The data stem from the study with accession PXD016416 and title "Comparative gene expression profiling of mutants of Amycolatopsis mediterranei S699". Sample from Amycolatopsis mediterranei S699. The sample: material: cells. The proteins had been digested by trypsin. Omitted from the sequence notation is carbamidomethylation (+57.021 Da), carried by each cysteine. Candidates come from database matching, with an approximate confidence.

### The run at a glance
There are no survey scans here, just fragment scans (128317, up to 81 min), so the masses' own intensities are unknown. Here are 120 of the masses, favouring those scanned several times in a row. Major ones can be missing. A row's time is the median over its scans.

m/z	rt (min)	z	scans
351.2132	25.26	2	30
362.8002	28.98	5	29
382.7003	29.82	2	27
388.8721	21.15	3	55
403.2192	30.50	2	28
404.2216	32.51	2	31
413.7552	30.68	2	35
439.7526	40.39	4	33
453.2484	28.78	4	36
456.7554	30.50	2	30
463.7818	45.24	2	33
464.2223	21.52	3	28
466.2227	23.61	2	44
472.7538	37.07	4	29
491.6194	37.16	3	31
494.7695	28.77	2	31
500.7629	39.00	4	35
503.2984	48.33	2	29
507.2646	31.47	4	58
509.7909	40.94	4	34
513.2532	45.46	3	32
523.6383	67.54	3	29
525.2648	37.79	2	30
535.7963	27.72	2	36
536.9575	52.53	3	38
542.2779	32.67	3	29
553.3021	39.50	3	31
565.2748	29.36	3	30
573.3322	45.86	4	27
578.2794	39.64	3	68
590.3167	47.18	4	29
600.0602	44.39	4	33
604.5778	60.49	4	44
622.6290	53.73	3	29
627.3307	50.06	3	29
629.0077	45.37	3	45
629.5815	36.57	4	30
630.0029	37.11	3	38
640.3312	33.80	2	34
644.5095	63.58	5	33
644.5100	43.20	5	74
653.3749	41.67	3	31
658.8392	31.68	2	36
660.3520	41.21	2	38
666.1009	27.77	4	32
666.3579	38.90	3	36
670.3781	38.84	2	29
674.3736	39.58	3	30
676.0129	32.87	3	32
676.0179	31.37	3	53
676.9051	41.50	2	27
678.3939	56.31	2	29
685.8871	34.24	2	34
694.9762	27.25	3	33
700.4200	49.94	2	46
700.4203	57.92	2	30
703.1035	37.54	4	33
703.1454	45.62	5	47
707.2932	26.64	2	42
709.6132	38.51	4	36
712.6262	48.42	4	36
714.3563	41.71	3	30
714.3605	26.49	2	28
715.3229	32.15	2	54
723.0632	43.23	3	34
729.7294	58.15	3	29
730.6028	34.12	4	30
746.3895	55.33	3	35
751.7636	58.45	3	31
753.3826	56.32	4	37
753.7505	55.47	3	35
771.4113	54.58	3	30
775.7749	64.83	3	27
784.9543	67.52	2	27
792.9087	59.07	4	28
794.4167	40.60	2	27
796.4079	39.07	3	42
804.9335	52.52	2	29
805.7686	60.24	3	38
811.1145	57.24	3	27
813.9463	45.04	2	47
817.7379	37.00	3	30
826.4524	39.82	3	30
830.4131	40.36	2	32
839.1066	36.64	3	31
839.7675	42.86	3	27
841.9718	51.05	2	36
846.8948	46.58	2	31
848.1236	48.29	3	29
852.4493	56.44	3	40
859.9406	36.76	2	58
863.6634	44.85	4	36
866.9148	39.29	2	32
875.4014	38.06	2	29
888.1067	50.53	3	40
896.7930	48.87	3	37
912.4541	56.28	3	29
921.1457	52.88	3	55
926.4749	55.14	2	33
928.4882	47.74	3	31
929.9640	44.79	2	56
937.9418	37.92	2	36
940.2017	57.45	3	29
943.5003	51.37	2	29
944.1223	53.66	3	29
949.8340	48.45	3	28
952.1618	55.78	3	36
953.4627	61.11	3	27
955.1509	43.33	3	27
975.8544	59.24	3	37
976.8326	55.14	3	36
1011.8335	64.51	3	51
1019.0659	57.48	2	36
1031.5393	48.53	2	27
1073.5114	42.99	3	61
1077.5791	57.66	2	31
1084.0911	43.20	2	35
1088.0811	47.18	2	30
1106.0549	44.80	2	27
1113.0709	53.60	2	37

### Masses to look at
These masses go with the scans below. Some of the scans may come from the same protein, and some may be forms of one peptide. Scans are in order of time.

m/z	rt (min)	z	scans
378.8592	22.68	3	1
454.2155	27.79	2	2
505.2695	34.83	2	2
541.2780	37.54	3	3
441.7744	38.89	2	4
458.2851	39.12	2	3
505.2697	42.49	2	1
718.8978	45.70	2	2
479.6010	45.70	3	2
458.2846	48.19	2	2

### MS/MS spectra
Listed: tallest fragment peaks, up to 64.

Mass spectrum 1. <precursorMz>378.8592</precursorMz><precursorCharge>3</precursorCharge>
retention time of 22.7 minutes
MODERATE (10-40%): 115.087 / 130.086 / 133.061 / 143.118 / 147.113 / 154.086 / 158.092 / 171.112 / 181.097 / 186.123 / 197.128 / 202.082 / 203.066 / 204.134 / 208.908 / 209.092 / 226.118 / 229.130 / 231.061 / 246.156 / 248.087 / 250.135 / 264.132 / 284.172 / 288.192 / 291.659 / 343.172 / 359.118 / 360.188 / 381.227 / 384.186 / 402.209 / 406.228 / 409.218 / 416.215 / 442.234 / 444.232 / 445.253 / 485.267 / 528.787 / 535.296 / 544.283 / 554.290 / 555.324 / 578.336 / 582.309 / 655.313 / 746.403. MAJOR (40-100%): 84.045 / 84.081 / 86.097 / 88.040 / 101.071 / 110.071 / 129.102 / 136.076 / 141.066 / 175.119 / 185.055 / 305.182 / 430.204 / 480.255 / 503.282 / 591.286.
Candidate: ARDSPQAYAR
Match confidence: almost certain, 99%
Explained peaks:
  84.045 immonium Q-NH3
  88.040 immonium D
  101.071 immonium Q
  136.076 immonium Y
  158.092 y1-NH3
  175.119 y1
  229.130 y2-NH3
  246.156 y2
  264.132 b5 2+
  343.172 b3
  384.186 internal-SPQA
  402.209 a4
  409.218 y3
  430.204 b4
  480.255 y4
  591.286 y5-NH3
  655.313 b6

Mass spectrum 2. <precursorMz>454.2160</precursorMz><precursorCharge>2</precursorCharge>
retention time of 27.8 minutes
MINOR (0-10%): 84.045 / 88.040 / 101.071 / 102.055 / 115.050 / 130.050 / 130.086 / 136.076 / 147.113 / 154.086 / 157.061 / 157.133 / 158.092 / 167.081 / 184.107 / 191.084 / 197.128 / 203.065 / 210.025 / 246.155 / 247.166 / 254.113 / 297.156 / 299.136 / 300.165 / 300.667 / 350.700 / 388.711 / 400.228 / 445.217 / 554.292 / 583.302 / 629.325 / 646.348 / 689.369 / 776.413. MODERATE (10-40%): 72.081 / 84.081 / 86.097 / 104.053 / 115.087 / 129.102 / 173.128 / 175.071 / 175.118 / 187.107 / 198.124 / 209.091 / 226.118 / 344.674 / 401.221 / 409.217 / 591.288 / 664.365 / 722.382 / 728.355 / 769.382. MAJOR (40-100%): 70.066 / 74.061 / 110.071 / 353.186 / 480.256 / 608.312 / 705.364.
Compared with scan 1, this peptide measures about 227.14 Da lighter. The peaks in common include that scan's y1, y2, y3 and y4. Shifted by that mass: scan 1's b4 to 203.065 (b2 here).
Candidate: DSPQAYAR
Match confidence: almost certain, 99%
Explained peaks:
  70.066 immonium P
  84.045 immonium Q-NH3
  88.040 a1
  101.071 immonium Q
  136.076 immonium Y
  158.092 y1-NH3
  175.071 a2
  175.118 y1
  198.124 internal-PQ-CO
  203.065 b2
  226.118 internal-PQ
  246.155 y2
  297.156 internal-PQA
  344.674 y6-NH3 2+
  353.186 y6 2+
  409.217 y3
  480.256 y4
  591.288 y5-NH3
  608.312 y5
  705.364 y6

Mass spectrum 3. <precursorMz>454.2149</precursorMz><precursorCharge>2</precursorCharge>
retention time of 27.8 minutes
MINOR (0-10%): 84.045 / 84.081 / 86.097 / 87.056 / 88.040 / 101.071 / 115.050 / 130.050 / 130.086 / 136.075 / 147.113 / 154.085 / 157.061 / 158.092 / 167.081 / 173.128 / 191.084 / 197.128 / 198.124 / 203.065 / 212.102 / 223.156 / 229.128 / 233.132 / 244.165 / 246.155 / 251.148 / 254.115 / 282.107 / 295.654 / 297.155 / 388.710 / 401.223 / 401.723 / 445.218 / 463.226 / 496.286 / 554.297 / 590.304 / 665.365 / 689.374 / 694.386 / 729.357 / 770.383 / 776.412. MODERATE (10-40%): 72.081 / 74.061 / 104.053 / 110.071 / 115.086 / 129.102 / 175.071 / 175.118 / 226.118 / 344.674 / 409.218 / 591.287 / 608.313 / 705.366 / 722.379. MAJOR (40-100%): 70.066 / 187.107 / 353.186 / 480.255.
The same precursor as scan 2 and at about the same time. Recurring here: scan 2's b2, y1, y2, y3, y4, y5, y6 and y6 2+.
Candidate: DSPQAYAR
Match confidence: highly likely, 90%
Explained peaks:
  70.066 immonium P
  84.045 immonium Q-NH3
  88.040 a1
  101.071 immonium Q
  136.075 immonium Y
  158.092 y1-NH3
  175.071 a2
  175.118 y1
  198.124 internal-PQ-CO
  203.065 b2
  226.118 internal-PQ
  229.128 y2-NH3
  246.155 y2
  282.107 b3-H2O
  297.155 internal-PQA
  344.674 y6-NH3 2+
  353.186 y6 2+
  409.218 y3
  463.226 y4-NH3
  480.255 y4
  591.287 y5-NH3
  608.313 y5
  705.366 y6

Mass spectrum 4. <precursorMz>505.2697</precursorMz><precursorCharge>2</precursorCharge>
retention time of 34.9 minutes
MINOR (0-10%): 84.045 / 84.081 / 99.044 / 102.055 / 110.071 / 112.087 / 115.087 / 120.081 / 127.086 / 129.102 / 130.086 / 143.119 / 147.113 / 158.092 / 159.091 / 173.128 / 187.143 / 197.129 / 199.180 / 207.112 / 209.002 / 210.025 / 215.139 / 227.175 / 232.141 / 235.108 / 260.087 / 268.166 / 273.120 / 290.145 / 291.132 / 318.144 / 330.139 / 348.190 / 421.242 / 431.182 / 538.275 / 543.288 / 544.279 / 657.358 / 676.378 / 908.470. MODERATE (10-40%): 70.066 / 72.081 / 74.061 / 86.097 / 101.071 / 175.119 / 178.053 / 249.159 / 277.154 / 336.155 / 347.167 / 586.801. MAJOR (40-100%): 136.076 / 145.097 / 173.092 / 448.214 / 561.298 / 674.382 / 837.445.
Candidate: TAYLLTGDR
Match confidence: almost certain, 99%
Explained peaks:
  74.061 a1
  86.097 immonium L/I
  112.087 immonium R-NH3
  136.076 immonium Y
  145.097 a2
  158.092 y1-NH3
  173.092 b2
  175.119 y1
  187.143 internal-LT-CO
  197.129 internal-LT-H2O
  199.180 internal-LL-CO
  207.112 internal-AY-CO
  215.139 internal-LT
  227.175 internal-LL
  235.108 internal-AY
  249.159 internal-YL-CO
  273.120 y2-NH3
  277.154 internal-YL
  290.145 y2
  318.144 b3-H2O
  330.139 y3-NH3
  336.155 b3
  347.167 y3
  348.190 internal-AYL
  448.214 y4
  543.288 y5-H2O
  561.298 y5
  657.358 y6-NH3
  674.382 y6
  837.445 y7

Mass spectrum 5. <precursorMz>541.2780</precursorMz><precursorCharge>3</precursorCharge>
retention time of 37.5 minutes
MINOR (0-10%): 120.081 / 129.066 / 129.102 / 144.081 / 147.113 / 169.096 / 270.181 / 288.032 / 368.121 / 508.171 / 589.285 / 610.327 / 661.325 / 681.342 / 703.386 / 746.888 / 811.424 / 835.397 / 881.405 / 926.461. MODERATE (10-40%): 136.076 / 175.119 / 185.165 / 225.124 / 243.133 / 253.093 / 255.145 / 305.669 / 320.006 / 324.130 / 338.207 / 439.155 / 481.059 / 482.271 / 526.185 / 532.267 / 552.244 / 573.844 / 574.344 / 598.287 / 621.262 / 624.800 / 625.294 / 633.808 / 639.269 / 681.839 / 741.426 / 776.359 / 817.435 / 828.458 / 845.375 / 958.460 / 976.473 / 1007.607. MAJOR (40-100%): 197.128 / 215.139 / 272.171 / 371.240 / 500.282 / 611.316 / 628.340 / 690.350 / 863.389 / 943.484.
Candidate: ELLADHDSLQEVPR
Match confidence: almost certain, 99%
Explained peaks:
  175.119 y1
  197.128 internal-VP
  215.139 a2
  225.124 b2-H2O
  243.133 b2
  253.093 internal-DH
  255.145 y2-NH3
  272.171 y2
  305.669 y5-H2O 2+
  324.130 internal-ADH
  338.207 b3-H2O
  368.121 internal-DHD
  371.240 y3
  439.155 internal-ADHD
  482.271 y4-H2O
  500.282 y4
  532.267 y9-NH3 2+
  589.285 y10-H2O 2+
  598.287 y10 2+
  610.327 y5-H2O
  611.316 y5-NH3
  624.800 y11-H2O 2+
  625.294 y11-NH3 2+
  628.340 y5
  633.808 y11 2+
  661.325 b6-H2O
  681.342 y12-H2O 2+
  681.839 y12-NH3 2+
  690.350 y12 2+
  741.426 y6
  746.888 y13 2+
  776.359 b7-H2O
  811.424 y7-NH3
  828.458 y7
  863.389 b8-H2O
  881.405 b8
  926.461 y8-NH3
  943.484 y8
  976.473 b9-H2O

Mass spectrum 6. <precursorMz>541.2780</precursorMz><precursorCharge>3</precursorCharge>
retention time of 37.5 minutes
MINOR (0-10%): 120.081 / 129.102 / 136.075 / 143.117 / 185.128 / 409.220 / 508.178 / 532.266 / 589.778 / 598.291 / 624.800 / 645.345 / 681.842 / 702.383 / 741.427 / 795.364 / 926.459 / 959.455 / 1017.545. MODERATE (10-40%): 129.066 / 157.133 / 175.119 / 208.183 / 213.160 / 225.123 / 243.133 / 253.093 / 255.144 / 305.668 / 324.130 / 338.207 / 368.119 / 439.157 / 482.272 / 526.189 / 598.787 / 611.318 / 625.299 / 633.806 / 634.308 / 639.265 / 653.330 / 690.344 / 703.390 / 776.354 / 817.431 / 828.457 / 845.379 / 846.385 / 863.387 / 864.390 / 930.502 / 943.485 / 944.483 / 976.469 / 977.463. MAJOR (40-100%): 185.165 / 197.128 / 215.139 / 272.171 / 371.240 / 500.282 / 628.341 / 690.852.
The same precursor as scan 5 and at about the same time. Shared peaks include scan 5's y4, y5, y6, y7, y8, y10 2+, y11 2+ and y12 2+.
Candidate: ELLADHDSLQEVPR
Match confidence: almost certain, 99%
Explained peaks:
  157.133 internal-LA-CO
  175.119 y1
  185.128 internal-LA
  197.128 internal-VP
  215.139 a2
  225.123 b2-H2O
  243.133 b2
  253.093 internal-DH
  255.144 y2-NH3
  272.171 y2
  305.668 y5-H2O 2+
  324.130 internal-ADH
  338.207 b3-H2O
  368.119 internal-DHD
  371.240 y3
  439.157 internal-ADHD
  482.272 y4-H2O
  500.282 y4
  532.266 y9-NH3 2+
  589.778 y10-NH3 2+
  598.291 y10 2+
  611.318 y5-NH3
  624.800 y11-H2O 2+
  625.299 y11-NH3 2+
  628.341 y5
  633.806 y11 2+
  681.842 y12-NH3 2+
  690.344 y12 2+
  741.427 y6
  776.354 b7-H2O
  828.457 y7
  863.387 b8-H2O
  864.390 b8-H2O iso1
  926.459 y8-NH3
  943.485 y8
  944.483 y8 iso1
  976.469 b9-H2O

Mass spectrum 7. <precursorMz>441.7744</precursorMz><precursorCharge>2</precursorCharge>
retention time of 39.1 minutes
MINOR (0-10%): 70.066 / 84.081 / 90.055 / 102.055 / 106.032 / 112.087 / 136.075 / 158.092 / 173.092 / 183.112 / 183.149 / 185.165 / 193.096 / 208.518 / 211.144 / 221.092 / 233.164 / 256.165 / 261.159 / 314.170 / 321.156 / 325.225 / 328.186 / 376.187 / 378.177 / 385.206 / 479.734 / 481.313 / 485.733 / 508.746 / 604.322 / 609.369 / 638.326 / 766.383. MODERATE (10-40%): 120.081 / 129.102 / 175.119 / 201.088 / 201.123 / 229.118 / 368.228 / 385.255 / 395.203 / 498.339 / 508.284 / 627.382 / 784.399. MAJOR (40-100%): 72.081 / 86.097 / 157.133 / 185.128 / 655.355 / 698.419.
Candidate: ALAELPIR
Match confidence: almost certain, 99%
Explained peaks:
  70.066 immonium P
  86.097 immonium L/I
  102.055 immonium E
  112.087 immonium R-NH3
  157.133 a2
  158.092 y1-NH3
  173.092 internal-AE-CO
  175.119 y1
  183.149 internal-LP-CO
  185.128 b2
  201.088 internal-AE
  211.144 internal-LP
  256.165 b3
  314.170 internal-LAE
  368.228 y3-NH3
  385.206 b4
  385.255 y3
  481.313 y4-NH3
  498.339 y4
  609.369 y5-H2O
  627.382 y5
  698.419 y6
Likely also present: VEFLGYR [z=2] - b2 229.118, b3 376.187, y3 395.203, y4 508.284, y5 655.355, y6 784.399

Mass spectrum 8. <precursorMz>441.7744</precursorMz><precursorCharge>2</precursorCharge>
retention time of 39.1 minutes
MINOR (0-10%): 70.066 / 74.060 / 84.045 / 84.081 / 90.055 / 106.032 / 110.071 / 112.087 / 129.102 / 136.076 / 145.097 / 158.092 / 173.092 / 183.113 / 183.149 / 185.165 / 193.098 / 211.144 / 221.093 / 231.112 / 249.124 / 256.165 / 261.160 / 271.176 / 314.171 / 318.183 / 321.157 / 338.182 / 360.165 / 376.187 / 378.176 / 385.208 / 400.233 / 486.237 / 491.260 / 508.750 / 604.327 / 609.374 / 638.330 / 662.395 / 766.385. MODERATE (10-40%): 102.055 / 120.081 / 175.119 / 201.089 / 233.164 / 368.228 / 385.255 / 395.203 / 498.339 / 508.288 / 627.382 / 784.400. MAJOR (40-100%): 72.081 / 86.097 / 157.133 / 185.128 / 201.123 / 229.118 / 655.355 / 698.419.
Same precursor as scan 7 and at about the same time. Recurring here: scan 7's b2, b3, b4, y1, y3, y4, y5 and y6.
Candidate: ALAELPIR
Match confidence: almost certain, 99%
Explained peaks:
  70.066 immonium P
  84.045 immonium E-H2O
  86.097 immonium L/I
  102.055 immonium E
  112.087 immonium R-NH3
  157.133 a2
  158.092 y1-NH3
  175.119 y1
  183.149 internal-LP-CO
  185.128 b2
  211.144 internal-LP
  256.165 b3
  271.176 y2-NH3
  314.171 internal-LAE
  368.228 y3-NH3
  385.208 b4
  385.255 y3
  498.339 y4
  609.374 y5-H2O
  627.382 y5
  698.419 y6
Likely also present: VEFLGYR [z=2] - b2 229.118, y2 338.182, b3 376.187, y3 395.203, y4 508.288, y5 655.355, y6 784.400

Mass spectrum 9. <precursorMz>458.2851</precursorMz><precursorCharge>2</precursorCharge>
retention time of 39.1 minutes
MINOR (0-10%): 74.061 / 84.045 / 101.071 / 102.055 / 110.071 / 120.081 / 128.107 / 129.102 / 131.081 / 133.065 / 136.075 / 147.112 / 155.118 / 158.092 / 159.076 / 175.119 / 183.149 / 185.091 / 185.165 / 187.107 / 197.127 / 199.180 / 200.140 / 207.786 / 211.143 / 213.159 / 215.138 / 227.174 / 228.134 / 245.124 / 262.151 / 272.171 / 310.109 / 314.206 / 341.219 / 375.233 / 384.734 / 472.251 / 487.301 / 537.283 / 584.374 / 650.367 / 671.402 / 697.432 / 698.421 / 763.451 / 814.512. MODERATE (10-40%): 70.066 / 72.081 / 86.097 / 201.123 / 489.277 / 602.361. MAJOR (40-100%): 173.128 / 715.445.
Candidate: TVLLNLSR
Match confidence: almost certain, 99%
Explained peaks:
  72.081 immonium V
  74.061 a1
  86.097 immonium L/I
  158.092 y1-NH3
  173.128 a2
  175.119 y1
  185.165 internal-VL-CO
  199.180 internal-LL-CO
  200.140 internal-LN-CO
  201.123 b2
  213.159 internal-VL
  227.174 internal-LL
  228.134 internal-LN
  245.124 y2-NH3
  262.151 y2
  314.206 b3
  341.219 internal-LLN
  375.233 y3
  472.251 y4-NH3
  489.277 y4
  602.361 y5
  697.432 y6-H2O
  698.421 y6-NH3
  715.445 y6
  814.512 y7

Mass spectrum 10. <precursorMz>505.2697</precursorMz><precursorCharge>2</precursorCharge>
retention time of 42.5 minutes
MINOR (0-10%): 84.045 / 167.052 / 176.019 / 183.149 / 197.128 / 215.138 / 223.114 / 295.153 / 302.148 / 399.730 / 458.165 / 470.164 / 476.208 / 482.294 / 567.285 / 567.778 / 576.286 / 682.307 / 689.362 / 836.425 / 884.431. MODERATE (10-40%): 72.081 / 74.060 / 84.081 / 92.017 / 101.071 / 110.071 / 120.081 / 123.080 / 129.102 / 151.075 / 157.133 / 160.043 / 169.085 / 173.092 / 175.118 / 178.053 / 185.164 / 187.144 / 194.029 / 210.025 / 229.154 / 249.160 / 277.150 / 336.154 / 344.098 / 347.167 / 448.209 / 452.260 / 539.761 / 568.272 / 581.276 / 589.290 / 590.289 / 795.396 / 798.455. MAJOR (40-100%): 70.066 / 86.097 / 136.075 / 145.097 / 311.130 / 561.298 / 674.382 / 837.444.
Same precursor as scan 4, but 8 min later. The peaks in common include that scan's b2, b3, y1, y3, y5, y6 and y7.
Candidate: TAYLLTGDR
Match confidence: almost certain, 99%
Explained peaks:
  74.060 a1
  86.097 immonium L/I
  136.075 immonium Y
  145.097 a2
  173.092 b2
  175.118 y1
  336.154 b3
  347.167 y3
  561.298 y5
  674.382 y6
  837.444 y7

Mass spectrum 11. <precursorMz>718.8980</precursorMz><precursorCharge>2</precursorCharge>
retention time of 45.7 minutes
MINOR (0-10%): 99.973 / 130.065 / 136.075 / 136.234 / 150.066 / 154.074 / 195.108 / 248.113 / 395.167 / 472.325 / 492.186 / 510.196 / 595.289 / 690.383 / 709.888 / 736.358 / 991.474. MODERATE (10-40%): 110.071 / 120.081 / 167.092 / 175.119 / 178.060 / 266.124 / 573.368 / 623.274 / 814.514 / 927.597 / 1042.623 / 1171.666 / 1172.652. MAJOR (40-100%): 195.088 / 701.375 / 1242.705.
Candidate: GHAEDLLQTALLR
Match confidence: almost certain, 99%
Explained peaks:
  110.071 immonium H
  167.092 a2
  175.119 y1
  195.088 b2
  248.113 b3-H2O
  266.124 b3
  395.167 b4
  472.325 y4
  492.186 b5-H2O
  510.196 b5
  573.368 y5
  623.274 b6
  690.383 y12 2+
  709.888 precursor-H2O 2+
  736.358 b7
  814.514 y7
  927.597 y8
  1042.623 y9
  1171.666 y10
  1242.705 y11

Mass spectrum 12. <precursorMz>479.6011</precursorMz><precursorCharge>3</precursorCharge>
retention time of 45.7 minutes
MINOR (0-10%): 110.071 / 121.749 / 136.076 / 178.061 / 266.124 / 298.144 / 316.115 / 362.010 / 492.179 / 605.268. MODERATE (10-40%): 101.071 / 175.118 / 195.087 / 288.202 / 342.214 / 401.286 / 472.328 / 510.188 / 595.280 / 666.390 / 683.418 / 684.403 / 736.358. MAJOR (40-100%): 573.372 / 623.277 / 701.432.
Same neutral mass as scan 11, in a different charge state and at about the same time. The peaks in common include scan 11's b2, b3, b5, b6, b7, y1, y4 and y5.
Candidate: GHAEDLLQTALLR
Match confidence: almost certain, 99%
Explained peaks:
  101.071 immonium Q
  110.071 immonium H
  175.118 y1
  195.087 b2
  266.124 b3
  288.202 y2
  316.115 internal-AED
  342.214 y6-H2O 2+
  401.286 y3
  472.328 y4
  492.179 b5-H2O
  510.188 b5
  573.372 y5
  595.280 a6
  605.268 b6-H2O
  623.277 b6
  683.418 y6-H2O
  684.403 y6-NH3
  701.432 y6
  736.358 b7

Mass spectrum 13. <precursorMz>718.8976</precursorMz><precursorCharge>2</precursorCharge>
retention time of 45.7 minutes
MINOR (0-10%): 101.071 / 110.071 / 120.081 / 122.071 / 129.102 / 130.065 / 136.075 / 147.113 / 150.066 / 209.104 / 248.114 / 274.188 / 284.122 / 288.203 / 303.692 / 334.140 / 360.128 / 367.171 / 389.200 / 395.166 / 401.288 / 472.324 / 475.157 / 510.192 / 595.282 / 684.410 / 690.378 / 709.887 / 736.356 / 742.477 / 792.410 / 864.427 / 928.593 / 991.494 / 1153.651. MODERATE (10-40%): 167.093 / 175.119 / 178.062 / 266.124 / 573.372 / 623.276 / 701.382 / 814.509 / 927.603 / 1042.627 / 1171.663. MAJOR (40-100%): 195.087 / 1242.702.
Same precursor as scan 11 and at about the same time. Shared peaks include scan 11's y4, y5, y7, y8, y9, y10, y11 and y12 2+.
Candidate: GHAEDLLQTALLR
Match confidence: almost certain, 99%
Explained peaks:
  101.071 immonium Q
  110.071 immonium H
  167.093 a2
  175.119 y1
  195.087 b2
  209.104 internal-HA
  248.114 b3-H2O
  266.124 b3
  288.203 y2
  367.171 a4
  395.166 b4
  401.288 y3
  472.324 y4
  510.192 b5
  573.372 y5
  595.282 a6
  623.276 b6
  684.410 y6-NH3
  690.378 y12 2+
  709.887 precursor-H2O 2+
  736.356 b7
  814.509 y7
  864.427 b8
  927.603 y8
  1042.627 y9
  1153.651 y10-H2O
  1171.663 y10
  1242.702 y11

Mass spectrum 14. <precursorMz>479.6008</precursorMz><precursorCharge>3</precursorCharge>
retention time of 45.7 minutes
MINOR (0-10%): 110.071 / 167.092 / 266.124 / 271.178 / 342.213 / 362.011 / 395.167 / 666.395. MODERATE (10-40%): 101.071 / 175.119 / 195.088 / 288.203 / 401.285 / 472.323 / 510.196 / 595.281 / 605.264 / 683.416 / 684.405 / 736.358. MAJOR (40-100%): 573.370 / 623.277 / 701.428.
The same neutral mass as scan 13, at another charge and at about the same time. The peaks in common include that scan's b5, b6, b7, y1, y2, y3, y4 and y5.
Candidate: GHAEDLLQTALLR
Match confidence: almost certain, 99%
Explained peaks:
  101.071 immonium Q
  110.071 immonium H
  167.092 a2
  175.119 y1
  195.088 b2
  266.124 b3
  271.178 y2-NH3
  288.203 y2
  342.213 y6-H2O 2+
  395.167 b4
  401.285 y3
  472.323 y4
  510.196 b5
  573.370 y5
  595.281 a6
  605.264 b6-H2O
  623.277 b6
  683.416 y6-H2O
  684.405 y6-NH3
  701.428 y6
  736.358 b7

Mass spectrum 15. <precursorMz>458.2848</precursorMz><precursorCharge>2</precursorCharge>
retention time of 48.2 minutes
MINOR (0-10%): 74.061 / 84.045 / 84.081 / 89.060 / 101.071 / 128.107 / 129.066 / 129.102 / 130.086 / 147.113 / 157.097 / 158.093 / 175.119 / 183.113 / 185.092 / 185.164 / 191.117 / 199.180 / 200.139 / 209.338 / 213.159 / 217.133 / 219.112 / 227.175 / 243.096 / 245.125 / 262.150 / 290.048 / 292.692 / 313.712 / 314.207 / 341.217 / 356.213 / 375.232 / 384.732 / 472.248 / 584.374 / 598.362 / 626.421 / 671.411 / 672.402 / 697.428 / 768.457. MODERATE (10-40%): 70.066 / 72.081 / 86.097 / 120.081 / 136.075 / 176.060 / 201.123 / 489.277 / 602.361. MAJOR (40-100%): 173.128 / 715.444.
The same precursor as scan 9, but 9 min later. Recurring here: that scan's b2, b3, y1, y2, y3, y4, y5 and y6.
Candidate: TVLLNLSR
Match confidence: almost certain, 99%
Explained peaks:
  72.081 immonium V
  74.061 a1
  86.097 immonium L/I
  158.093 y1-NH3
  173.128 a2
  175.119 y1
  183.113 b2-H2O
  185.164 internal-VL-CO
  199.180 internal-LL-CO
  201.123 b2
  213.159 internal-VL
  227.175 internal-LL
  245.125 y2-NH3
  262.150 y2
  314.207 b3
  341.217 internal-LLN
  375.232 y3
  472.248 y4-NH3
  489.277 y4
  602.361 y5
  697.428 y6-H2O
  715.444 y6

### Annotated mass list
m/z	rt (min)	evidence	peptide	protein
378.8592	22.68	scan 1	ARDSPQAYAR	ECF subfamily RNA polymerase sigma-24 factor (A0A9R0NSU7)
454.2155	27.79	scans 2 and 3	DSPQAYAR	ECF subfamily RNA polymerase sigma-24 factor (A0A9R0NSU7)
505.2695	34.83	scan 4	TAYLLTGDR	ECF subfamily RNA polymerase sigma-24 factor (A0A9R0NSU7)
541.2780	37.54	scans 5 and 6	ELLADHDSLQEVPR	ECF subfamily RNA polymerase sigma-24 factor (A0A9R0NSU7)
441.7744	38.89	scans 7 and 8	ALAELPIR	ECF subfamily RNA polymerase sigma-24 factor (A0A9R0NSU7)
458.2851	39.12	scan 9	TVLLNLSR	ECF subfamily RNA polymerase sigma-24 factor (A0A9R0NSU7)
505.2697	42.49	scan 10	TAYLLTGDR	ECF subfamily RNA polymerase sigma-24 factor (A0A9R0NSU7)
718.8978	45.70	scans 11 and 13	GHAEDLLQTALLR	ECF subfamily RNA polymerase sigma-24 factor (A0A9R0NSU7)
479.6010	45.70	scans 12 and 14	GHAEDLLQTALLR	ECF subfamily RNA polymerase sigma-24 factor (A0A9R0NSU7)
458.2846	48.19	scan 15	TVLLNLSR	ECF subfamily RNA polymerase sigma-24 factor (A0A9R0NSU7)

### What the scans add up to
- Scans 1, 2, 3, 4, 5, 6, 7, 8, 9, 10, 11, 12, 13, 14 and 15: 7 peptides of ECF subfamily RNA polymerase sigma-24 factor (RAM_07345, A0A9R0NSU7). These scans cover residues 13-34, 42-59, 100-107 and 149-162 of its 165 residues.